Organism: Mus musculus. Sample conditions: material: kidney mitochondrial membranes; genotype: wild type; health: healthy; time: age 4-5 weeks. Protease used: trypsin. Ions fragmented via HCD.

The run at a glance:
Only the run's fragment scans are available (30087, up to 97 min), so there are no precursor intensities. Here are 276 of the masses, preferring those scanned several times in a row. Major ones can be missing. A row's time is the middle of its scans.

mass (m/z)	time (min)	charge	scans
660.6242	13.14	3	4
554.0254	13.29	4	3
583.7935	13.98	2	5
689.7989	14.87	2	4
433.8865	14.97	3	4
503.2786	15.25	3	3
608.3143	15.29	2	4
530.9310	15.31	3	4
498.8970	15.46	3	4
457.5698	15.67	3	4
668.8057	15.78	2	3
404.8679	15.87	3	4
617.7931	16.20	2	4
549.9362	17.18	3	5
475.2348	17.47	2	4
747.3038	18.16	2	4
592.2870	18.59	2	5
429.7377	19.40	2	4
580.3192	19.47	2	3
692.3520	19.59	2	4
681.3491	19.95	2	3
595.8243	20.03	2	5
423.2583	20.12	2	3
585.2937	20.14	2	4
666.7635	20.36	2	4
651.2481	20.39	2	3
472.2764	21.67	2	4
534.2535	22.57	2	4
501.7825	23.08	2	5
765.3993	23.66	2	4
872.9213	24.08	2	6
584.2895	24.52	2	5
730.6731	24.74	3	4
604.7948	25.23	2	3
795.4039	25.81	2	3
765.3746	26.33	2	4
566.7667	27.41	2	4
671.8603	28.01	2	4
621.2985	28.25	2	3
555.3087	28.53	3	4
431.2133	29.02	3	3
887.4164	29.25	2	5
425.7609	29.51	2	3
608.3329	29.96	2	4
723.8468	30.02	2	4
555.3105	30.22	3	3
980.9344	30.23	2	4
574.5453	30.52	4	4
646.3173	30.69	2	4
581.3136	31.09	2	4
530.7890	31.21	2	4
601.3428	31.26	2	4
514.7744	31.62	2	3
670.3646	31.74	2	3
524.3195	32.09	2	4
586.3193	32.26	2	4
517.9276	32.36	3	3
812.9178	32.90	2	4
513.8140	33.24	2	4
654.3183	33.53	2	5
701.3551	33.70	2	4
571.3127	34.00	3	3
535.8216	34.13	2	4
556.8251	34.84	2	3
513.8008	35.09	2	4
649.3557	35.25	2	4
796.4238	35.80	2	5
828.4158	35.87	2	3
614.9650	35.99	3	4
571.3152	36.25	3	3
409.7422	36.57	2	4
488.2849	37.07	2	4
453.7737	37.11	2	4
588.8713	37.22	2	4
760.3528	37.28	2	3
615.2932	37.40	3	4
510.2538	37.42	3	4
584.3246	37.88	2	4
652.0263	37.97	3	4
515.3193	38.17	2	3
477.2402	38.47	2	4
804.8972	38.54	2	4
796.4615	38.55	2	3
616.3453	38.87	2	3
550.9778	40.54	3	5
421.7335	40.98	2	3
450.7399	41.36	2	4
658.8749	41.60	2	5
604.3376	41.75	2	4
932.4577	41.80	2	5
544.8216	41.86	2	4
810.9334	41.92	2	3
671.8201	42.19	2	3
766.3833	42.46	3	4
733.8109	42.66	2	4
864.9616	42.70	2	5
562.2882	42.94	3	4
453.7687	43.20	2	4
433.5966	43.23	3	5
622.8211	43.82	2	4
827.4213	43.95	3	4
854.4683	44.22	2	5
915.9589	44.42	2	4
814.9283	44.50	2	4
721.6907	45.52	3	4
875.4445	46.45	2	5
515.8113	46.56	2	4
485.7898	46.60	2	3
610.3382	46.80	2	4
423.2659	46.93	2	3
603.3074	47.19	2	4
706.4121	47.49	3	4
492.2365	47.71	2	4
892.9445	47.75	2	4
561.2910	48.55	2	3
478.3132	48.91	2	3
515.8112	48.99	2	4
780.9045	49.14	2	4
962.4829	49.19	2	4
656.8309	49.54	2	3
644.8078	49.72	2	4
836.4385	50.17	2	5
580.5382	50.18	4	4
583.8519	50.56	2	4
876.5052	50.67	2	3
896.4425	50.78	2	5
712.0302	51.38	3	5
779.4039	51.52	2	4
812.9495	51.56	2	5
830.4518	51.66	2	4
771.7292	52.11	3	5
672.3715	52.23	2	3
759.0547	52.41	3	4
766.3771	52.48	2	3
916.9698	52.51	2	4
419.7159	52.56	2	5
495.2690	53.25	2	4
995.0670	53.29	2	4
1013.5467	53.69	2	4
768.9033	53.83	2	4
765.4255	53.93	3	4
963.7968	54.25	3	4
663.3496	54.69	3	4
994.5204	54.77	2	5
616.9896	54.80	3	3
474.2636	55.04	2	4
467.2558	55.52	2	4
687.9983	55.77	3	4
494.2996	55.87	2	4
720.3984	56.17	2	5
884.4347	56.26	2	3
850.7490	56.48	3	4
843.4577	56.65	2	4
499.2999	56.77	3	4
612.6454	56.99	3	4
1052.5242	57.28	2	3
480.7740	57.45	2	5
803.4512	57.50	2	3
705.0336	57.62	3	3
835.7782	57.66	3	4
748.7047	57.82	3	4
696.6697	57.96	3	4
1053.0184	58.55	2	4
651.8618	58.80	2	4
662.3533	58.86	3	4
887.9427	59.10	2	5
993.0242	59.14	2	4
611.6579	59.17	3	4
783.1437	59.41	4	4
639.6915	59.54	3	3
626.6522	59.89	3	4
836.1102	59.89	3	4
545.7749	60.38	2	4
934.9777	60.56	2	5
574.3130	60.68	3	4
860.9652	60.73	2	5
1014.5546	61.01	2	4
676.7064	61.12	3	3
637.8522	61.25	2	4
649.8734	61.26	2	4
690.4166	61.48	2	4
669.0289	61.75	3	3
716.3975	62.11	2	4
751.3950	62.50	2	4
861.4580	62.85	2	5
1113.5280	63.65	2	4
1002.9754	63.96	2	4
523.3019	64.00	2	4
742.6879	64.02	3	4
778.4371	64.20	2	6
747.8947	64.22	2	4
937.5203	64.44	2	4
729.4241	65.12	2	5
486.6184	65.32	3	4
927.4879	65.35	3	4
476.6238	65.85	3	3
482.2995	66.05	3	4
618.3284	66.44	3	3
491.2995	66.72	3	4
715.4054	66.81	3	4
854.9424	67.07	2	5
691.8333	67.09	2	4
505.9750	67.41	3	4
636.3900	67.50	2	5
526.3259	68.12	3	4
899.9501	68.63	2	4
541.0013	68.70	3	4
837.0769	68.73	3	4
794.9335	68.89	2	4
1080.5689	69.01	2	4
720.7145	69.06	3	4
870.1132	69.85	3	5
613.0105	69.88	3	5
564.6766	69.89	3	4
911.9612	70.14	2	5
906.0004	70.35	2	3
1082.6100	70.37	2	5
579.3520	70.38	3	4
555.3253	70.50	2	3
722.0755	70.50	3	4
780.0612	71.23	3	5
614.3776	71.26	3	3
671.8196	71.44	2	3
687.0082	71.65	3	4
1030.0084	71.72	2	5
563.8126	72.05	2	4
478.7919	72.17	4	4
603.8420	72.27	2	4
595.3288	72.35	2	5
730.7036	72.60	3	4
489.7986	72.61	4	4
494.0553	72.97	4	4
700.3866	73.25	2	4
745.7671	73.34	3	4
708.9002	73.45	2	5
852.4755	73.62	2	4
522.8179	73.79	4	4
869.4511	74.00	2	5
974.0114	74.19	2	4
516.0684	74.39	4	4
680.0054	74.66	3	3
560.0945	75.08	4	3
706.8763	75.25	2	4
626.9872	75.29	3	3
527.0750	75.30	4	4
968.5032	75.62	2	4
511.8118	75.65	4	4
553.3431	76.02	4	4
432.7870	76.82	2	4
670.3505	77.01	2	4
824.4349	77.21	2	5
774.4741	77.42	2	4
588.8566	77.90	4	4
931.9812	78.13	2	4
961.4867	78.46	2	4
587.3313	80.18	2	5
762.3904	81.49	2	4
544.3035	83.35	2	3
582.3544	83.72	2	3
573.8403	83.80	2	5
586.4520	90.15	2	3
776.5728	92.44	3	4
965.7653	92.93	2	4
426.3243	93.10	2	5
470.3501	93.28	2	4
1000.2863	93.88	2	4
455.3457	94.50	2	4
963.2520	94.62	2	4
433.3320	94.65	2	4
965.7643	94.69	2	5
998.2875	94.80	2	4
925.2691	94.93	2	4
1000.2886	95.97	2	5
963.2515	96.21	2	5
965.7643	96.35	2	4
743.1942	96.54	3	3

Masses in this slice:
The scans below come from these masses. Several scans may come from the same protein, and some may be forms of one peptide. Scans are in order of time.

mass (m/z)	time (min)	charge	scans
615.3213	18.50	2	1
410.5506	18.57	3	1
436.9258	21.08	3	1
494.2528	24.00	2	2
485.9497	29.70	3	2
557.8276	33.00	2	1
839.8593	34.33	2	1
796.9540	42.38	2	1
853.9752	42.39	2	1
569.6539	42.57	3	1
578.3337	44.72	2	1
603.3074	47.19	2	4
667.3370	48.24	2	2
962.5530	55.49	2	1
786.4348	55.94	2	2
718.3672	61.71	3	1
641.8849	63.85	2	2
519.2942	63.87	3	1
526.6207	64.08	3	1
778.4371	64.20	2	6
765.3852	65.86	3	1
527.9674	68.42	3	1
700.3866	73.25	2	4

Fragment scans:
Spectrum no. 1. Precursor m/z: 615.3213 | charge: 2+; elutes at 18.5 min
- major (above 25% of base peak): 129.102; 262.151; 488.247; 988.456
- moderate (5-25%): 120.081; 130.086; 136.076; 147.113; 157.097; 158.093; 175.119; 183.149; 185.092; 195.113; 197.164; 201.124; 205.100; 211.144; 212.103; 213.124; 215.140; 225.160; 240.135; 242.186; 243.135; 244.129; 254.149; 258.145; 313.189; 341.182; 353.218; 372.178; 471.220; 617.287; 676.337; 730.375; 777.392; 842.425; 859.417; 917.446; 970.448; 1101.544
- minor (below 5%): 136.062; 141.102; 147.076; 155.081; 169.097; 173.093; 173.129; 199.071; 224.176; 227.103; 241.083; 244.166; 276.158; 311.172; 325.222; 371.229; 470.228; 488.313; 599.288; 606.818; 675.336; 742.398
Hits:
#1 KLEELEPESR (0.99)
Protein: Large ribosomal subunit protein mL54 (Mrpl54, Q9CPW3)
Fragment annotation: y1-NH3 at 158.093, y1 at 175.119, int(LE-CO) at 215.140, b2-H2O at 224.176, b2-NH3 at 225.160, int(EP) at 227.103, b2 at 242.186, int(LE) at 243.135, y2 at 262.151, b3-H2O at 353.218, b3 at 371.229, int(LEE) at 372.178, y4-NH3 at 471.220, y4 at 488.247, y5 at 617.287, y6 at 730.375, b6 at 742.398, y7 at 859.417, y8-H2O at 970.448, y8 at 988.456, y9 at 1101.544

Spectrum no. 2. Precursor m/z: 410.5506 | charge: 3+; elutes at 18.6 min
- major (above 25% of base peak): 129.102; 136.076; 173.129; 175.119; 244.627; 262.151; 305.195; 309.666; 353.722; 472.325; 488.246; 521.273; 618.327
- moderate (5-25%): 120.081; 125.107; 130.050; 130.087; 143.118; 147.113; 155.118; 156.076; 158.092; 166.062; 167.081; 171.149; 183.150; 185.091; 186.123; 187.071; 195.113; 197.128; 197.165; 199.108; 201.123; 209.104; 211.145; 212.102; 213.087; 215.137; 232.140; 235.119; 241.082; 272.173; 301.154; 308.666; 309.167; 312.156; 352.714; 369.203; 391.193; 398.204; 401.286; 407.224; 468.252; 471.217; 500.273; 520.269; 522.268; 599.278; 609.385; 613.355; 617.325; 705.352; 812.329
The same neutral mass as scan 1, in a different charge state and at about the same time. Recurring here: scan 1's y1, y2 and y4.
Hits:
#1 KLEELEPESR (0.99)
Protein: Large ribosomal subunit protein mL54 (Mrpl54, Q9CPW3)
Fragment annotation: y1-NH3 at 158.092, y1 at 175.119, y4^2 at 244.627, y2 at 262.151, y3 at 391.193, y4-NH3 at 471.217, y4 at 488.246, b4 at 500.273, y5-H2O at 599.278, b5 at 613.355

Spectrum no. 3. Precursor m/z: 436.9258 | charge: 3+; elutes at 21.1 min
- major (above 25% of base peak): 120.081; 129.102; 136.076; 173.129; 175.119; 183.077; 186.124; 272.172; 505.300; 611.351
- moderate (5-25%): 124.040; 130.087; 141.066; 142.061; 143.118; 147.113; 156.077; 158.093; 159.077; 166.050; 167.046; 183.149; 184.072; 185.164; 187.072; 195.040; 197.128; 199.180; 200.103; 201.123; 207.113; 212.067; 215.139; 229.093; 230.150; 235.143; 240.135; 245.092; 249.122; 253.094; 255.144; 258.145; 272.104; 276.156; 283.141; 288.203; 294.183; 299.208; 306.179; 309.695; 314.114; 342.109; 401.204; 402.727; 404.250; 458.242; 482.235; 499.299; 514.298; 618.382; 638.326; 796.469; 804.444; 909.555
Hits:
#1 AQTVIGKPIEPR (0.99)
Protein: Peroxisomal bifunctional enzyme (Ehhadh, Q9DBM2)
Fragment annotation: y1-NH3 at 158.093, y1 at 175.119, b2-NH3 at 183.077, b2 at 200.103, y2-NH3 at 255.144, y2 at 272.172, b3-H2O at 283.141, int(IGK) at 299.208, y5^2 at 306.179, y4 at 514.298, y5 at 611.351, y7 at 796.469, y8 at 909.555

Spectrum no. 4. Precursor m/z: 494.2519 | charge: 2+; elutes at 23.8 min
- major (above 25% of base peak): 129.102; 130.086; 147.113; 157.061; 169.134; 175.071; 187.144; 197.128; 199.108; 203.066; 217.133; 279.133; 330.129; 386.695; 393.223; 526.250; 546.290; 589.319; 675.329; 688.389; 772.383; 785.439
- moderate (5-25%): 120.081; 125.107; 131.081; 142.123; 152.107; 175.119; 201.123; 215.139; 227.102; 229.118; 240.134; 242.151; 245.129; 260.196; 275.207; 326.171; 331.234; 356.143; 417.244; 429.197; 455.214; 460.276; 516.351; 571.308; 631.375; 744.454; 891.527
Hits:
#1 SDPVEEAIK (0.99)
Protein: Peroxisomal bifunctional enzyme (Ehhadh, Q9DBM2)
Fragment annotation: y1-H2O at 129.102, y1-NH3 at 130.086, y1 at 147.113, a2 at 175.071, b2 at 203.066, y2 at 260.196, int(PVE) at 326.171, int(EEA) at 330.129, y3 at 331.234, y7^2 at 393.223, int(VEEA) at 429.197, int(PVEE) at 455.214, y4 at 460.276, int(PVEEA) at 526.250, y5-H2O at 571.308, y5 at 589.319, y6 at 688.389, y7 at 785.439

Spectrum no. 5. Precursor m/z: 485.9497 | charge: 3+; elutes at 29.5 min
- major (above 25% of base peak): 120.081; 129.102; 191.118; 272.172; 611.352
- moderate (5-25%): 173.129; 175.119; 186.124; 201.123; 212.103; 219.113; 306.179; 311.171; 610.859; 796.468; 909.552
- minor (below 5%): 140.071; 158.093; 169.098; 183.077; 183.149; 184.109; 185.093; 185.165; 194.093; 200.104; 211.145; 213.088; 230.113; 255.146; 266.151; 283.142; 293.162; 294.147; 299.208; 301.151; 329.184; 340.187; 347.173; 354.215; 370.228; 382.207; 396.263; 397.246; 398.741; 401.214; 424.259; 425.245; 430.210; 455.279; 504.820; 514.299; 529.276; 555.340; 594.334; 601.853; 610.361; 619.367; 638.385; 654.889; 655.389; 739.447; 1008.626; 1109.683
Compared with scan 3, this peptide measures about 147.07 Da heavier. The peaks in common include scan 3's y1, y2, y4, y5, y5^2, y7 and y8. Shifted by that mass: that scan's b2 to 347.173 (b3 here).
Hits:
#1 FAQTVIGKPIEPR (0.99)
Protein: Peroxisomal bifunctional enzyme (Ehhadh, Q9DBM2)
Fragment annotation: imm. F at 120.081, y1-NH3 at 158.093, int(TV-CO) at 173.129, y1 at 175.119, int(PI-CO) at 183.149, int(GK) at 186.124, a2 at 191.118, int(AQ) at 200.104, int(TV) at 201.123, int(PI) at 211.145, int(QT-H2O) at 212.103, b2 at 219.113, int(QT) at 230.113, y2-NH3 at 255.146, y2 at 272.172, int(AQT-H2O) at 283.142, int(IGK) at 299.208, int(AQT) at 301.151, y5^2 at 306.179, int(QTV-H2O) at 311.171, int(QTV) at 329.184, int(PIE) at 340.187, b3 at 347.173, y6^2 at 370.228, int(IGKP) at 396.263, y7^2 at 398.741, y3 at 401.214, b4-H2O at 430.210, y8^2 at 455.279, y9^2 at 504.820, y4 at 514.299, b5-H2O at 529.276, y10^2 at 555.340, y11-H2O^2 at 610.361, y11-NH3^2 at 610.859, y5 at 611.352, y11^2 at 619.367, y12^2 at 654.889, y12^2 iso1 at 655.389, y6 at 739.447, y7 at 796.468, y8 at 909.552, y9 at 1008.626

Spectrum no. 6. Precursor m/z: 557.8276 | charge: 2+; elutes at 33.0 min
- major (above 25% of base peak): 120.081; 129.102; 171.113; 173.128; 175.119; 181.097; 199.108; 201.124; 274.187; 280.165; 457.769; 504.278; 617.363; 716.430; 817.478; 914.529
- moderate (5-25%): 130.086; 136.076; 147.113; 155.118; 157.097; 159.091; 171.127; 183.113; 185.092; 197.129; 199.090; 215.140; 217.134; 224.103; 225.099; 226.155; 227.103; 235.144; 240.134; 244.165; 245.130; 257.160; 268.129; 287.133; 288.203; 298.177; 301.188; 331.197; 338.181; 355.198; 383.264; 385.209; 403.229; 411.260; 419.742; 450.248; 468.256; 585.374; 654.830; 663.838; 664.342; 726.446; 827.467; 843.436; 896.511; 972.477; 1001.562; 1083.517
Hits:
#1 ISPTVITEVR (0.99)
Protein: Peroxisomal bifunctional enzyme (Ehhadh, Q9DBM2)
Fragment annotation: int(SP-CO) at 157.097, int(PT-CO) at 171.113, a2 at 173.128, y1 at 175.119, int(PT-H2O) at 181.097, b2-H2O at 183.113, int(SP) at 185.092, int(IT-H2O) at 197.129, int(PT) at 199.108, b2 at 201.124, int(IT) at 215.140, y2-NH3 at 257.160, y2 at 274.187, b3-H2O at 280.165, b3 at 298.177, int(SPTV) at 385.209, y3 at 403.229, int(PTVI) at 411.260, y8^2 at 457.769, y4 at 504.278, y5 at 617.363, y6 at 716.430, y7 at 817.478, y8 at 914.529, y9 at 1001.562

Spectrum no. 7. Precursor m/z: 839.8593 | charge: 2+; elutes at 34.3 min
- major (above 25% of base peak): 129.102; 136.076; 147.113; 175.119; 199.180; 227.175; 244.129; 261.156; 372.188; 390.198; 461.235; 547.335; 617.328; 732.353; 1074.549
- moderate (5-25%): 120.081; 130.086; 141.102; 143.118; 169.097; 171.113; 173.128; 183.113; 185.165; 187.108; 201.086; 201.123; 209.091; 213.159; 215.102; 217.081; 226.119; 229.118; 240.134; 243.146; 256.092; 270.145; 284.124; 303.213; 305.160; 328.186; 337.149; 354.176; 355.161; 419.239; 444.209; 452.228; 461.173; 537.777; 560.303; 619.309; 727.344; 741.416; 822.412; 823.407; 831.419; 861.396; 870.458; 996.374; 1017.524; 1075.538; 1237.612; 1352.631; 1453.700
Hits: not identified
Seems to contain ions of: ILTDYGFEGHPFRK/2 at m/z 840.43, with y1 at 147.113, b2 at 227.175, y2 at 303.213, y4 at 547.335, y6 at 741.416, y7 at 870.458, y8 at 1017.524, y9 at 1074.549, y10 at 1237.612, y11 at 1352.631

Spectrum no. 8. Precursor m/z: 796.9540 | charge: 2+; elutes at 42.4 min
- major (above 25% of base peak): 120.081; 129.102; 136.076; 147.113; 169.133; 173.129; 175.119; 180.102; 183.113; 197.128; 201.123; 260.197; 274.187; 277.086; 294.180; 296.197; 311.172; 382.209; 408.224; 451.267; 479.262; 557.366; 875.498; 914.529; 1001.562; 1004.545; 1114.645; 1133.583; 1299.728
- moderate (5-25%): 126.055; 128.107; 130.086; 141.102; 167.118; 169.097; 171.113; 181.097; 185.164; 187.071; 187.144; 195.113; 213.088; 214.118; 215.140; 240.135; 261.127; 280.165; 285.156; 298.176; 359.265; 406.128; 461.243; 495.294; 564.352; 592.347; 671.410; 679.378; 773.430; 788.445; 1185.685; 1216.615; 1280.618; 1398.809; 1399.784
Relative to scan 6, the neutral mass is about 478.25 Da heavier. Shared peaks include that scan's y1, y2, y8 and y9. Moved by the same mass: that scan's b2 to 679.378 (b7 here).
Hits:
#1 PPVNAISPTVITEVR (0.99)
Protein: Peroxisomal bifunctional enzyme (Ehhadh, Q9DBM2)
Fragment annotation: a2 at 167.118, y1 at 175.119, b2 at 195.113, y2 at 274.187, int(ISP-H2O) at 280.165, int(VNA) at 285.156, b3 at 294.180, int(ISP) at 298.176, int(PVN) at 311.172, int(PVNA) at 382.209, b4 at 408.224, a5 at 451.267, b5 at 479.262, int(PVNAI) at 495.294, a6 at 564.352, b6 at 592.347, b7 at 679.378, precursor-NH3^2 at 788.445, y8 at 914.529, y9 at 1001.562, y10 at 1114.645, y11 at 1185.685, y12 at 1299.728

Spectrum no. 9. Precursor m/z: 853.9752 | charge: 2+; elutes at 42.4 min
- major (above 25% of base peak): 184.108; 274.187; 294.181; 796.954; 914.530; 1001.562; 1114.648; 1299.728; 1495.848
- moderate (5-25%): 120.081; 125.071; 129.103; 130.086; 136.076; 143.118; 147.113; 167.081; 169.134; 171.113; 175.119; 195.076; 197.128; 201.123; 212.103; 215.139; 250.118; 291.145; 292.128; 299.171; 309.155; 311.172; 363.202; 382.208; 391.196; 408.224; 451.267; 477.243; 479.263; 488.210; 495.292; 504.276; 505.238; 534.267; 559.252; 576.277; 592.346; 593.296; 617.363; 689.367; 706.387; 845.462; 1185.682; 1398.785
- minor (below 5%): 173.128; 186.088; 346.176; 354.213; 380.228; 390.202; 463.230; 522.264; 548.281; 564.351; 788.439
Relative to scan 8, this peptide measures about 114.04 Da heavier. Recurring here: that scan's y1, y2, y8, y9, y10, y11 and y12. Moved by the same mass: that scan's b2 to 309.155 (b3 here), b3 to 408.224 (b4 here), b4 to 522.264 (b5 here), b6 to 706.387 (b7 here).
Hits:
#1 NPPVNAISPTVITEVR (0.99)
Protein: Peroxisomal bifunctional enzyme (Ehhadh, Q9DBM2)
Fragment annotation: int(PV-CO) at 169.134, int(IS-CO) at 173.128, y1 at 175.119, a2 at 184.108, int(NA) at 186.088, b2-NH3 at 195.076, int(PV) at 197.128, int(IS) at 201.123, b2 at 212.103, int(IT) at 215.139, y2 at 274.187, b3-H2O at 291.145, b3-NH3 at 292.128, int(PPV) at 294.181, int(NAI) at 299.171, b3 at 309.155, int(PVN) at 311.172, a4 at 380.228, int(PVNA) at 382.208, b4-NH3 at 391.196, b4 at 408.224, int(PPVNA) at 479.263, int(PVNAI) at 495.292, y4 at 504.276, b5-NH3 at 505.238, b5 at 522.264, b6-NH3 at 576.277, int(PPVNAI) at 592.346, y5 at 617.363, b7-NH3 at 689.367, b7 at 706.387, y15-NH3^2 at 788.439, y15^2 at 796.954, precursor-NH3^2 at 845.462, y8 at 914.530, y9 at 1001.562, y10 at 1114.648, y11 at 1185.682, y12 at 1299.728, y13 at 1398.785, y14 at 1495.848

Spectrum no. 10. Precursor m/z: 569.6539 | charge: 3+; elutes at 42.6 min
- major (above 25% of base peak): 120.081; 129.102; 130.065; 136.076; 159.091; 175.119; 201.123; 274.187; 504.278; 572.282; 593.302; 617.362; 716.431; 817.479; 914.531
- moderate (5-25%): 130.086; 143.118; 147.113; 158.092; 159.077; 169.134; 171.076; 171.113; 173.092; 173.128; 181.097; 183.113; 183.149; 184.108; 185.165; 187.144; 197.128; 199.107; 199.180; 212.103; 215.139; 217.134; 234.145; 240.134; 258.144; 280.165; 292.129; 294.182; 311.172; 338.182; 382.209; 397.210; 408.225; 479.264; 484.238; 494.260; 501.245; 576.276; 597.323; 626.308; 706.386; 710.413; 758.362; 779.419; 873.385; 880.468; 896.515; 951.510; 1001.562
The same neutral mass as scan 9, in a different charge state and at about the same time. Shared peaks include scan 9's b4, b7, y1, y2, y4, y5, y8 and y9.
Hits:
#1 NPPVNAISPTVITEVR (0.99)
Protein: Peroxisomal bifunctional enzyme (Ehhadh, Q9DBM2)
Fragment annotation: y1-NH3 at 158.092, y1 at 175.119, a2 at 184.108, b2 at 212.103, y2 at 274.187, b3-NH3 at 292.129, int(PPV) at 294.182, int(PVN) at 311.172, int(PVNA) at 382.209, b4 at 408.225, int(PPVNA) at 479.264, y4 at 504.278, b6-NH3 at 576.276, b6 at 593.302, y5 at 617.362, b7 at 706.386, y6 at 716.431, y7 at 817.479, y8-H2O at 896.515, y8 at 914.531, y9 at 1001.562

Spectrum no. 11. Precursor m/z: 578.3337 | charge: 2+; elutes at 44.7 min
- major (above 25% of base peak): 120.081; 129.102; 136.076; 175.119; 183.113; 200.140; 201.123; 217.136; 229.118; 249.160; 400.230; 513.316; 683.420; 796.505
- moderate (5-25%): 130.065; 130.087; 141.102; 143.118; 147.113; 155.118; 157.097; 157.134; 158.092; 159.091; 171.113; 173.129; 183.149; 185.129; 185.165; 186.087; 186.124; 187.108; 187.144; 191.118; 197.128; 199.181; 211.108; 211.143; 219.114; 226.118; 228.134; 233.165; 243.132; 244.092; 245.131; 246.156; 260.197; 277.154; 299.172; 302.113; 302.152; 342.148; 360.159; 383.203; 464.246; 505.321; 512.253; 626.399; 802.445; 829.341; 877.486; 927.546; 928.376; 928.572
Hits:
#1 EVMLGILPGAR (0.99)
Protein: Peroxisomal bifunctional enzyme (Ehhadh, Q9DBM2)
Fragment annotation: int(LG-CO) at 143.118, y1-NH3 at 158.092, int(LG) at 171.113, y1 at 175.119, int(LP-CO) at 183.149, a2 at 201.123, b2-H2O at 211.108, int(LP) at 211.143, int(ML-CO) at 217.136, int(PGA) at 226.118, b2 at 229.118, int(ML) at 245.131, y2 at 246.156, int(MLG) at 302.152, b3-H2O at 342.148, b3 at 360.159, y4-NH3 at 383.203, y4 at 400.230, b5-H2O at 512.253, y5 at 513.316, y6 at 626.399, y7 at 683.420, y8 at 796.505, y9 at 927.546

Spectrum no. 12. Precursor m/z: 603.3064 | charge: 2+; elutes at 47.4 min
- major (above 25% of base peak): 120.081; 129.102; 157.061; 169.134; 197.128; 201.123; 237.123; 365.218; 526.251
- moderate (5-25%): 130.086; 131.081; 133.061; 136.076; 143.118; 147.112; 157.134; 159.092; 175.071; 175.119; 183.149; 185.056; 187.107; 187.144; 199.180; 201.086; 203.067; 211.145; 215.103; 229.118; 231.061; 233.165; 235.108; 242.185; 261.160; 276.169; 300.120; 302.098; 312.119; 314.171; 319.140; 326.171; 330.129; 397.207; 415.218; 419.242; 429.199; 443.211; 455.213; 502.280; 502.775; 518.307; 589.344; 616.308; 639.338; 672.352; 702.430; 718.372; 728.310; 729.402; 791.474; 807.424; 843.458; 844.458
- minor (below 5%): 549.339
Against scan 4, this peptide measures about 218.11 Da heavier. Shared peaks include that scan's b2. Shifted by that mass, divided by the ion's charge: scan 4's y1 to 365.218 (y3 here), y3 to 549.339 (y5 here), y5 to 807.424 (y7 here), y7^2 to 502.280 (y9^2 here).
Hits:
#1 SDPVEEAIKFA (0.99)
Protein: Peroxisomal bifunctional enzyme (Ehhadh, Q9DBM2)
Fragment annotation: imm. F at 120.081, a2 at 175.071, b2-H2O at 185.056, b2 at 203.067, y2 at 237.123, b3 at 300.120, int(EEA-H2O) at 312.119, int(EAI) at 314.171, int(PVE) at 326.171, int(EEA) at 330.129, y3 at 365.218, int(VEEA) at 429.199, int(EEAI) at 443.211, int(PVEE) at 455.213, y9^2 at 502.280, int(PVEEA) at 526.251, y5 at 549.339, int(PVEEAI) at 639.338, b7 at 728.310, y7 at 807.424

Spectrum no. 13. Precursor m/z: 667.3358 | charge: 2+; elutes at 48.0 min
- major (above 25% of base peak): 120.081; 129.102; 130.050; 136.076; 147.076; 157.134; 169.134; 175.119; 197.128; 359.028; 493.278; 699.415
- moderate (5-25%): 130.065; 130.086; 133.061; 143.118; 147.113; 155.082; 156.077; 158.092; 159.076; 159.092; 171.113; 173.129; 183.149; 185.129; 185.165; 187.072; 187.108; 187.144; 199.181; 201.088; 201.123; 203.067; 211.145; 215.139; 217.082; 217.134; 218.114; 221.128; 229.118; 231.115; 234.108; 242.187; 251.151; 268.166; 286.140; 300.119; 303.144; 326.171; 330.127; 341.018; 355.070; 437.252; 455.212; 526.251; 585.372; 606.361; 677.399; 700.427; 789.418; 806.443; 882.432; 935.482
Compared with scan 12, the neutral mass is about 128.06 Da heavier. The peaks in common include scan 12's b2 and b3. Moved by the same mass: that scan's y3 to 493.278 (y4 here), y5 to 677.399 (y6 here), y7 to 935.482 (y8 here).
Hits:
#1 SDPVEEAIKFAQ (0.99)
Protein: Peroxisomal bifunctional enzyme (Ehhadh, Q9DBM2)
Fragment annotation: imm. F at 120.081, y1-NH3 at 130.050, y1 at 147.076, y2-NH3 at 201.088, b2 at 203.067, y2 at 218.114, b3 at 300.119, int(PVE) at 326.171, int(EEA) at 330.127, int(PVEE) at 455.212, y4 at 493.278, int(PVEEA) at 526.251, y5 at 606.361, y6 at 677.399, y7-NH3 at 789.418, y7 at 806.443, y8 at 935.482

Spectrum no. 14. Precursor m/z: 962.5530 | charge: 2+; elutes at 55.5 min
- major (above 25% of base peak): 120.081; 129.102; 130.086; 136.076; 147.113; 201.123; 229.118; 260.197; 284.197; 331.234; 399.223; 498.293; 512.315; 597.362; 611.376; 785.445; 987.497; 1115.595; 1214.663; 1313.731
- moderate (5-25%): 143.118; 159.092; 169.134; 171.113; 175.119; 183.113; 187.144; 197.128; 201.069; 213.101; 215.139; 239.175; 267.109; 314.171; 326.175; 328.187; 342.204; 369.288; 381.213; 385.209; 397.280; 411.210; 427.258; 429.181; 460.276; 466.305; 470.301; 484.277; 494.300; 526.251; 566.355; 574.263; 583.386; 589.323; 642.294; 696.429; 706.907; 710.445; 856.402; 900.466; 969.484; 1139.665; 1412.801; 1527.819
Against scan 4, this peptide measures about 936.60 Da heavier. The peaks in common include scan 4's y1, y2, y3, y4, y5 and y7. Shifted by that mass: that scan's b2 to 1139.665 (b11 here).
Hits:
#1 LGILDVVVKSDPVEEAIK (0.99)
Protein: Peroxisomal bifunctional enzyme (Ehhadh, Q9DBM2)
Fragment annotation: y1-H2O at 129.102, y1-NH3 at 130.086, a2 at 143.118, y1 at 147.113, int(PV-CO) at 169.134, b2 at 171.113, int(PV) at 197.128, int(LD-CO) at 201.123, int(LD) at 229.118, y2 at 260.197, b3 at 284.197, int(DVV) at 314.171, int(LDV) at 328.187, y3 at 331.234, int(ILD) at 342.204, a4 at 369.288, b4 at 397.280, int(GILD) at 399.223, int(LDVV) at 427.258, y4 at 460.276, b5-H2O at 494.300, int(PVEEA) at 526.251, a6 at 583.386, y5 at 589.323, b6 at 611.376, y13^2 at 706.907, b7 at 710.445, y7 at 785.445, y8 at 900.466, y9-H2O at 969.484, y9 at 987.497, y10 at 1115.595, b11 at 1139.665, y11 at 1214.663, y12 at 1313.731, y13 at 1412.801, y14 at 1527.819

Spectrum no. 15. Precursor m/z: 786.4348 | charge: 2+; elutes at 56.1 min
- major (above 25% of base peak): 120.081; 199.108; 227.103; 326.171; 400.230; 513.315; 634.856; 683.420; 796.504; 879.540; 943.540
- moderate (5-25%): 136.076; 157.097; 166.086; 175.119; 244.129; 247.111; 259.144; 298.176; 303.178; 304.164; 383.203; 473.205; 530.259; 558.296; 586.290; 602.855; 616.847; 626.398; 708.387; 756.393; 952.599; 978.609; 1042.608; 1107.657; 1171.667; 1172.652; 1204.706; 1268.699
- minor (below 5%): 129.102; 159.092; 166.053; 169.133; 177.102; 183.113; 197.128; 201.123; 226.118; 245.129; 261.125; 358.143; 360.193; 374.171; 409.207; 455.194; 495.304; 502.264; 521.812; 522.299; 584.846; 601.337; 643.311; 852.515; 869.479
Against scan 11, this peptide measures about 416.20 Da heavier. Recurring here: scan 11's y1, y4, y5, y6, y7 and y8.
Hits:
#1 VGFPEVM[Oxidation]LGILPGAR (0.99)
Protein: Peroxisomal bifunctional enzyme (Ehhadh, Q9DBM2)
Fragment annotation: imm. F at 120.081, a2 at 129.102, b2 at 157.097, y1 at 175.119, int(PE-CO) at 199.108, int(PGA) at 226.118, int(PE) at 227.103, int(FP) at 245.129, int(VM[Oxidation]) at 247.111, int(M[Oxidation]L) at 261.125, y3 at 303.178, b3 at 304.164, int(PEV) at 326.171, int(VM[Oxidation]L) at 360.193, int(FPE) at 374.171, b4-H2O at 383.203, y4 at 400.230, int(PEVM[Oxidation]) at 473.205, a5 at 502.264, y5 at 513.315, y10^2 at 521.812, b5 at 530.259, int(PEVM[Oxidation]L) at 586.290, y12-CH4SO^2 at 602.855, y6 at 626.398, y12^2 at 634.856, int(PEVM[Oxidation]LG) at 643.311, y7 at 683.420, y13^2 at 708.387, y8 at 796.504, y9-CH4SO at 879.540, y9 at 943.540, y10-CH4SO at 978.609, y10 at 1042.608, y11-CH4SO at 1107.657, b11 at 1172.652, y12-CH4SO at 1204.706, y12 at 1268.699

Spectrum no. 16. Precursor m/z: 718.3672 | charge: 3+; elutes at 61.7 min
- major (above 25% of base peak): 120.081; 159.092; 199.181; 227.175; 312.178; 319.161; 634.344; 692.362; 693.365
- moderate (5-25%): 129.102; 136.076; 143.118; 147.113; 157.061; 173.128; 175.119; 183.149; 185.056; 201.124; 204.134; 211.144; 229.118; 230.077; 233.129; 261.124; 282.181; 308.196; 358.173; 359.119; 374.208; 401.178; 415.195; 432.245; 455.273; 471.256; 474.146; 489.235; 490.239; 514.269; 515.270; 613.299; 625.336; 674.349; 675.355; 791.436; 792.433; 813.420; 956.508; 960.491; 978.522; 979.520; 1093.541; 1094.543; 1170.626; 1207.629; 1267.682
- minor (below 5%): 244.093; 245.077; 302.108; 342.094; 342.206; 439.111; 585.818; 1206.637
Hits:
#1 NN[Deamidated]EDVSIIPPLFTVSVDHR (0.65)
#2 N[Deamidated]NEDVSIIPPLFTVSVDHR (0.30)
Protein: Translocon-associated protein subunit delta (Ssr4, Q62186)
Fragment annotation for the leading candidate: imm. F at 120.081, y1 at 175.119, b2 at 230.077, int(IPP) at 308.196, y2 at 312.178, b3-NH3 at 342.094, b3 at 359.119, b4 at 474.146, y10^2 at 585.818, y11-H2O^2 at 625.336, y11^2 at 634.344, y7 at 813.420, y8 at 960.491, y10 at 1170.626, y11 at 1267.682

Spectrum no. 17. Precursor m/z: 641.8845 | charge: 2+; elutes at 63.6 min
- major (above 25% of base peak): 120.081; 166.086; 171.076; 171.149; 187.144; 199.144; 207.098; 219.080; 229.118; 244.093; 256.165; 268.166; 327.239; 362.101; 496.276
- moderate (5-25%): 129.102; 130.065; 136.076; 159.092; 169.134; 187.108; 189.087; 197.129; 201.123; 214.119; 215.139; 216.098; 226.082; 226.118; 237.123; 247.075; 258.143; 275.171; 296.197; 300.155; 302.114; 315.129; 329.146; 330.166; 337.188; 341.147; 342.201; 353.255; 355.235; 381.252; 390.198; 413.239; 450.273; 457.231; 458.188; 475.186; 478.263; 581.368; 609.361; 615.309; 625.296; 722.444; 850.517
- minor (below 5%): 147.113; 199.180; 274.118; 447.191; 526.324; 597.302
Hits:
#1 VVGVPVALDLITS (0.70)
Protein: Peroxisomal bifunctional enzyme (Ehhadh, Q9DBM2), if the peptide is right
Fragment annotation: a2 at 171.149, y2-H2O at 189.087, b2 at 199.144, y2 at 207.098, b3 at 256.165, int(PVA) at 268.166, int(VPV) at 296.197, int(ALD) at 300.155, a4 at 327.239, int(LDL) at 342.201, b4 at 355.235, int(PVAL) at 381.252, int(ALDL) at 413.239, int(PVALD) at 496.276, int(PVALDL) at 609.361

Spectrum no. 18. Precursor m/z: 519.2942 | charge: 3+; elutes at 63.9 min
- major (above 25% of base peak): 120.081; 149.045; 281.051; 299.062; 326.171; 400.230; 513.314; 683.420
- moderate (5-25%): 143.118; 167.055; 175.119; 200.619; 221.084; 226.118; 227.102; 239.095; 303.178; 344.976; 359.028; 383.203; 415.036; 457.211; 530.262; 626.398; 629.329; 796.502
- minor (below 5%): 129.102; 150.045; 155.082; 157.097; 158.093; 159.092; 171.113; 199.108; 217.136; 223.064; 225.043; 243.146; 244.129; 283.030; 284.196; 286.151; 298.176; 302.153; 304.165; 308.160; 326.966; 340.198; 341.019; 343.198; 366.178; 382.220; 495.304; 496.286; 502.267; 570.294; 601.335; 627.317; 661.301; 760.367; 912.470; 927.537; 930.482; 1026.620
Compared with scan 15, this peptide measures about 15.99 Da lighter. Recurring here: that scan's b5, y1, y3, y4, y5, y6, y7 and y8. Shifted by that mass: that scan's y9 to 927.537, y10 to 1026.620.
Hits:
#1 VGFPEVMLGILPGAR (0.99)
Protein: Peroxisomal bifunctional enzyme (Ehhadh, Q9DBM2)
Fragment annotation: imm. F at 120.081, a2 at 129.102, int(LG-CO) at 143.118, int(PG) at 155.082, b2 at 157.097, y1-NH3 at 158.093, int(LG) at 171.113, y1 at 175.119, int(PE-CO) at 199.108, y4^2 at 200.619, int(PGA) at 226.118, int(PE) at 227.102, int(LGI) at 284.196, int(MLG) at 302.153, y3 at 303.178, b3 at 304.165, int(PEV-H2O) at 308.160, int(PEV) at 326.171, y4-H2O at 382.220, b4-H2O at 383.203, y4 at 400.230, int(PEVM) at 457.211, y5-NH3 at 496.286, a5 at 502.267, y5 at 513.314, b5 at 530.262, int(PEVML) at 570.294, a6 at 601.335, y6 at 626.398, int(PEVMLG) at 627.317, b6 at 629.329, y7 at 683.420, b7 at 760.367, y8 at 796.502, b9-H2O at 912.470, y9 at 927.537, b9 at 930.482, y10 at 1026.620

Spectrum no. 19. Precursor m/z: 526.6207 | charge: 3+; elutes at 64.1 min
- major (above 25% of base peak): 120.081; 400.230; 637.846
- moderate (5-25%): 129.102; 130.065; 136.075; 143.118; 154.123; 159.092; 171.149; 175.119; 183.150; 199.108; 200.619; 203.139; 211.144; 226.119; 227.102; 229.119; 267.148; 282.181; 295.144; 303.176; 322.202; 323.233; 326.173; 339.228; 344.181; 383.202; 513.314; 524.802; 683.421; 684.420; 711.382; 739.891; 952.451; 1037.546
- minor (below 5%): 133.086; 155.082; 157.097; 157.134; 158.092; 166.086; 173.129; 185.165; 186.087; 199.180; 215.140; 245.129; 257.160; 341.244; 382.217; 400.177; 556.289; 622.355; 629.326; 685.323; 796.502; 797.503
Relative to scan 18, the neutral mass is about 21.98 Da heavier. Recurring here: scan 18's b2, y1, y3, y4, y4^2, y5, y7 and y8. Moved by the same mass: that scan's b9 to 952.451.
Hits:
#1 VGFPEVMLGILPGAR + a sodium ion in place of a proton (+21.982 Da) (site open) (0.90)
Protein: Peroxisomal bifunctional enzyme (Ehhadh, Q9DBM2)
Fragment annotation: imm. F at 120.081, a2 at 129.102, int(PG) at 155.082, b2 at 157.097, y1-NH3 at 158.092, y1 at 175.119, int(LP-CO) at 183.150, y4^2 at 200.619, int(LP) at 211.144, int(PGA) at 226.119, int(FP) at 245.129, y5^2 at 257.160, y3 at 303.176, y4-H2O at 382.217, b4-H2O at 383.202, y4 at 400.230, y5 at 513.314, y12-NH3^2 at 629.326, y12^2 at 637.846, y7 at 683.421, y13^2 at 711.382, y14^2 at 739.891, y8 at 796.502, b9 at 952.451

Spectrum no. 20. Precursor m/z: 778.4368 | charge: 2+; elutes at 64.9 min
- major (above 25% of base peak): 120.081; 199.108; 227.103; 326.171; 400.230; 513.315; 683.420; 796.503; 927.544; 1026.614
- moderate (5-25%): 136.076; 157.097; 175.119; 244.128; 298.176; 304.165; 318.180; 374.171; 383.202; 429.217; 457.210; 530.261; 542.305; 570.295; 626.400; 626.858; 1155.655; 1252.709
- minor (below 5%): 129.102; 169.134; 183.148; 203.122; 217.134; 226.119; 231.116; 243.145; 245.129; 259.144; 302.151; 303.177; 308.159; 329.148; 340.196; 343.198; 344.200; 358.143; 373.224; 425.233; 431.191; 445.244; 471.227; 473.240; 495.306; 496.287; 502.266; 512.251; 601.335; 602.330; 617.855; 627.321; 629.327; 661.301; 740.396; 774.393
Same neutral mass as scan 18, in a different charge state. Shared peaks include that scan's y3, y4, y5, y6, y7, y8, y9 and y10.
Hits:
#1 VGFPEVMLGILPGAR (0.99)
Protein: Peroxisomal bifunctional enzyme (Ehhadh, Q9DBM2)
Fragment annotation: imm. F at 120.081, a2 at 129.102, b2 at 157.097, y1 at 175.119, int(PE-CO) at 199.108, int(VM-CO) at 203.122, int(FP-CO) at 217.134, int(PGA) at 226.119, int(PE) at 227.103, int(VM) at 231.116, int(FP) at 245.129, int(GFP) at 302.151, y3 at 303.177, b3 at 304.165, int(PEV-H2O) at 308.159, int(PEV) at 326.171, int(VML) at 344.200, int(FPE) at 374.171, y4 at 400.230, int(GFPE) at 431.191, int(PEVM) at 457.210, int(FPEV) at 473.240, y5-NH3 at 496.287, a5 at 502.266, b5-H2O at 512.251, y5 at 513.315, b5 at 530.261, int(PEVML) at 570.295, a6 at 601.335, y12-H2O^2 at 617.855, y6 at 626.400, y12^2 at 626.858, int(PEVMLG) at 627.321, b6 at 629.327, y7 at 683.420, y8 at 796.503, y9 at 927.544, y10 at 1026.614, y11 at 1155.655, y12 at 1252.709

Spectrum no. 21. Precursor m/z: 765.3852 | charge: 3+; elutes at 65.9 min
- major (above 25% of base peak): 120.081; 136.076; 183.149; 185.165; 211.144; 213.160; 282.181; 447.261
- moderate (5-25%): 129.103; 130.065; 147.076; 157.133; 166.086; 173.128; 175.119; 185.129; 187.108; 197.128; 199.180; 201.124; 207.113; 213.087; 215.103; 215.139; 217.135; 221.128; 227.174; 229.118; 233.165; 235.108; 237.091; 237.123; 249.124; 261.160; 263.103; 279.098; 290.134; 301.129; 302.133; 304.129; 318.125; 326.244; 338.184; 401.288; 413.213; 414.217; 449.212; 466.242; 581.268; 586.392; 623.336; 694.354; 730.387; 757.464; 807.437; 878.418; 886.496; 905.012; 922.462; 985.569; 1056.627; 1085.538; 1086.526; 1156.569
Hits:
#1 GDKVTYVDFLAYDILDQYR (0.99)
Protein: Glutathione S-transferase Mu 1 (Gstm1, P10649) (or a close relative)
Fragment annotation: imm. F at 120.081, imm. Y at 136.076, y1 at 175.119, y2 at 338.184, y3-NH3 at 449.212, y3 at 466.242, y4 at 581.268, y5 at 694.354, y6 at 807.437, b8 at 878.418, y7 at 922.462, y8 at 1085.538, y9 at 1156.569

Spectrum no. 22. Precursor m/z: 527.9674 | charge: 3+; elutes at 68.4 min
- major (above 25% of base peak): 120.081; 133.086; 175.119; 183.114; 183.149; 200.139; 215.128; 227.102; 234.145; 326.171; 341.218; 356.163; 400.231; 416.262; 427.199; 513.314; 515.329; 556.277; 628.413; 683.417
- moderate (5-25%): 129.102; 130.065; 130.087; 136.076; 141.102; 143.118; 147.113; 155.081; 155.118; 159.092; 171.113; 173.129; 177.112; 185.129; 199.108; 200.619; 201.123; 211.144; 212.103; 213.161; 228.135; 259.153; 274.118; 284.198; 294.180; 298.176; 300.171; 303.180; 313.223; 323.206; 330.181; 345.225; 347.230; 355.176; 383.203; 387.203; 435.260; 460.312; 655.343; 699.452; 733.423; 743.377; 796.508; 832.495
Relative to scan 18, this peptide measures about 26.02 Da heavier. The peaks in common include scan 18's y1, y3, y4, y4^2, y5, y7 and y8. Shifted by that mass: that scan's b2 to 183.114, b3 to 330.181, b5 to 556.277, b6 to 655.343.
Hits:
#1 [Delta:H(2)C(2)]-VGFPEVMLGILPGAR (0.90)
Protein: Peroxisomal bifunctional enzyme (Ehhadh, Q9DBM2)
Fragment annotation: imm. F at 120.081, a2 at 155.118, y1 at 175.119, b2 at 183.114, y4^2 at 200.619, int(LGI) at 284.198, y3 at 303.180, int(PEV) at 326.171, b3 at 330.181, y4-NH3 at 383.203, y4 at 400.231, y5 at 513.314, b5 at 556.277, b6 at 655.343, y7 at 683.417, y8 at 796.508

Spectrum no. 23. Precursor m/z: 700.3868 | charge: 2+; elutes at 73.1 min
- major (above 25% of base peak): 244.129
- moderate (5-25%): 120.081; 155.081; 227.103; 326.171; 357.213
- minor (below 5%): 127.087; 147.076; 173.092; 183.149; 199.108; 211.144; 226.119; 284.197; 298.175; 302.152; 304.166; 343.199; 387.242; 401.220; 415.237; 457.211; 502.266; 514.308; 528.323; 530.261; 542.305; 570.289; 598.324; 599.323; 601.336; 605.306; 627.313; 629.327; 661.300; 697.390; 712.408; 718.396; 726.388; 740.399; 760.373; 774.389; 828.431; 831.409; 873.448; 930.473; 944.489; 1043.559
Against scan 20, this peptide measures about 156.10 Da lighter. The peaks in common include scan 20's b3, b5 and b6. Moved by the same mass: scan 20's y3 to 147.076 (y2 here), y4 to 244.129 (y3 here), y5 to 357.213 (y4 here).
Hits:
#1 VGFPEVMLGILPGA (0.99)
Protein: Peroxisomal bifunctional enzyme (Ehhadh, Q9DBM2)
Fragment annotation: imm. F at 120.081, int(PG-CO) at 127.087, y2 at 147.076, int(PG) at 155.081, int(LP-CO) at 183.149, int(PE-CO) at 199.108, int(LP) at 211.144, y3-H2O at 226.119, int(PE) at 227.103, y3 at 244.129, int(LGI) at 284.197, int(GFP) at 302.152, b3 at 304.166, int(PEV) at 326.171, y4 at 357.213, b4 at 401.220, int(MLGI) at 415.237, int(PEVM) at 457.211, a5 at 502.266, b5 at 530.261, a6 at 601.336, int(PEVMLG) at 627.313, b6 at 629.327, b7 at 760.373, b8 at 873.448, b9 at 930.473, b10 at 1043.559

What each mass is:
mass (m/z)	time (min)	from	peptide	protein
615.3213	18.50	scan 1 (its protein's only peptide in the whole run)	KLEELEPESR	Mrpl54 (rests on one peptide)
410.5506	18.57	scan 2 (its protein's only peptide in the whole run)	KLEELEPESR	Mrpl54 (rests on one peptide)
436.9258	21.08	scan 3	AQTVIGKPIEPR	Ehhadh
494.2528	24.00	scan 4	SDPVEEAIK	Ehhadh
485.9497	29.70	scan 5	FAQTVIGKPIEPR	Ehhadh
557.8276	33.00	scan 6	ISPTVITEVR	Ehhadh
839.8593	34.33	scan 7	unassigned	-
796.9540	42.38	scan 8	PPVNAISPTVITEVR	Ehhadh
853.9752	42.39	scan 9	NPPVNAISPTVITEVR	Ehhadh
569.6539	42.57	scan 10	NPPVNAISPTVITEVR	Ehhadh
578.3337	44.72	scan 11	EVMLGILPGAR	Ehhadh
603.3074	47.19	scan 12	SDPVEEAIKFA	Ehhadh
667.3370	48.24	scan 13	SDPVEEAIKFAQ	Ehhadh
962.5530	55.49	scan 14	LGILDVVVKSDPVEEAIK	Ehhadh
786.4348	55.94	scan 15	VGFPEVM[Oxidation]LGILPGAR	Ehhadh
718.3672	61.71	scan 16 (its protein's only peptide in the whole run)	NN[Deamidated]EDVSIIPPLFTVSVDHR (site uncertain)	Ssr4 (rests on one peptide)
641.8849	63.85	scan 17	VVGVPVALDLITS (uncertain)	Ehhadh, if the peptide is right
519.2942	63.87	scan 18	VGFPEVMLGILPGAR	Ehhadh
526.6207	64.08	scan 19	VGFPEVMLGILPGAR + a sodium ion in place of a proton (+21.982 Da) (site open)	Ehhadh
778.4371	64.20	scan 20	VGFPEVMLGILPGAR	Ehhadh
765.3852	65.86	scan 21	GDKVTYVDFLAYDILDQYR	Gstm1 (or a close relative)
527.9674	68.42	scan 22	[Delta:H(2)C(2)]-VGFPEVMLGILPGAR	Ehhadh
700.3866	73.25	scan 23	VGFPEVMLGILPGA	Ehhadh

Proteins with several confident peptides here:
- Scans 3, 4, 5, 6, 8, 9, 10, 11, 12, 13, 14, 15, 18, 19, 20, 22 and 23: 12 peptides of Peroxisomal bifunctional enzyme (Ehhadh, Q9DBM2). These scans cover residues 18-33, 118-132 and 164-194 of its 718 residues. Scan 17 may belong here too.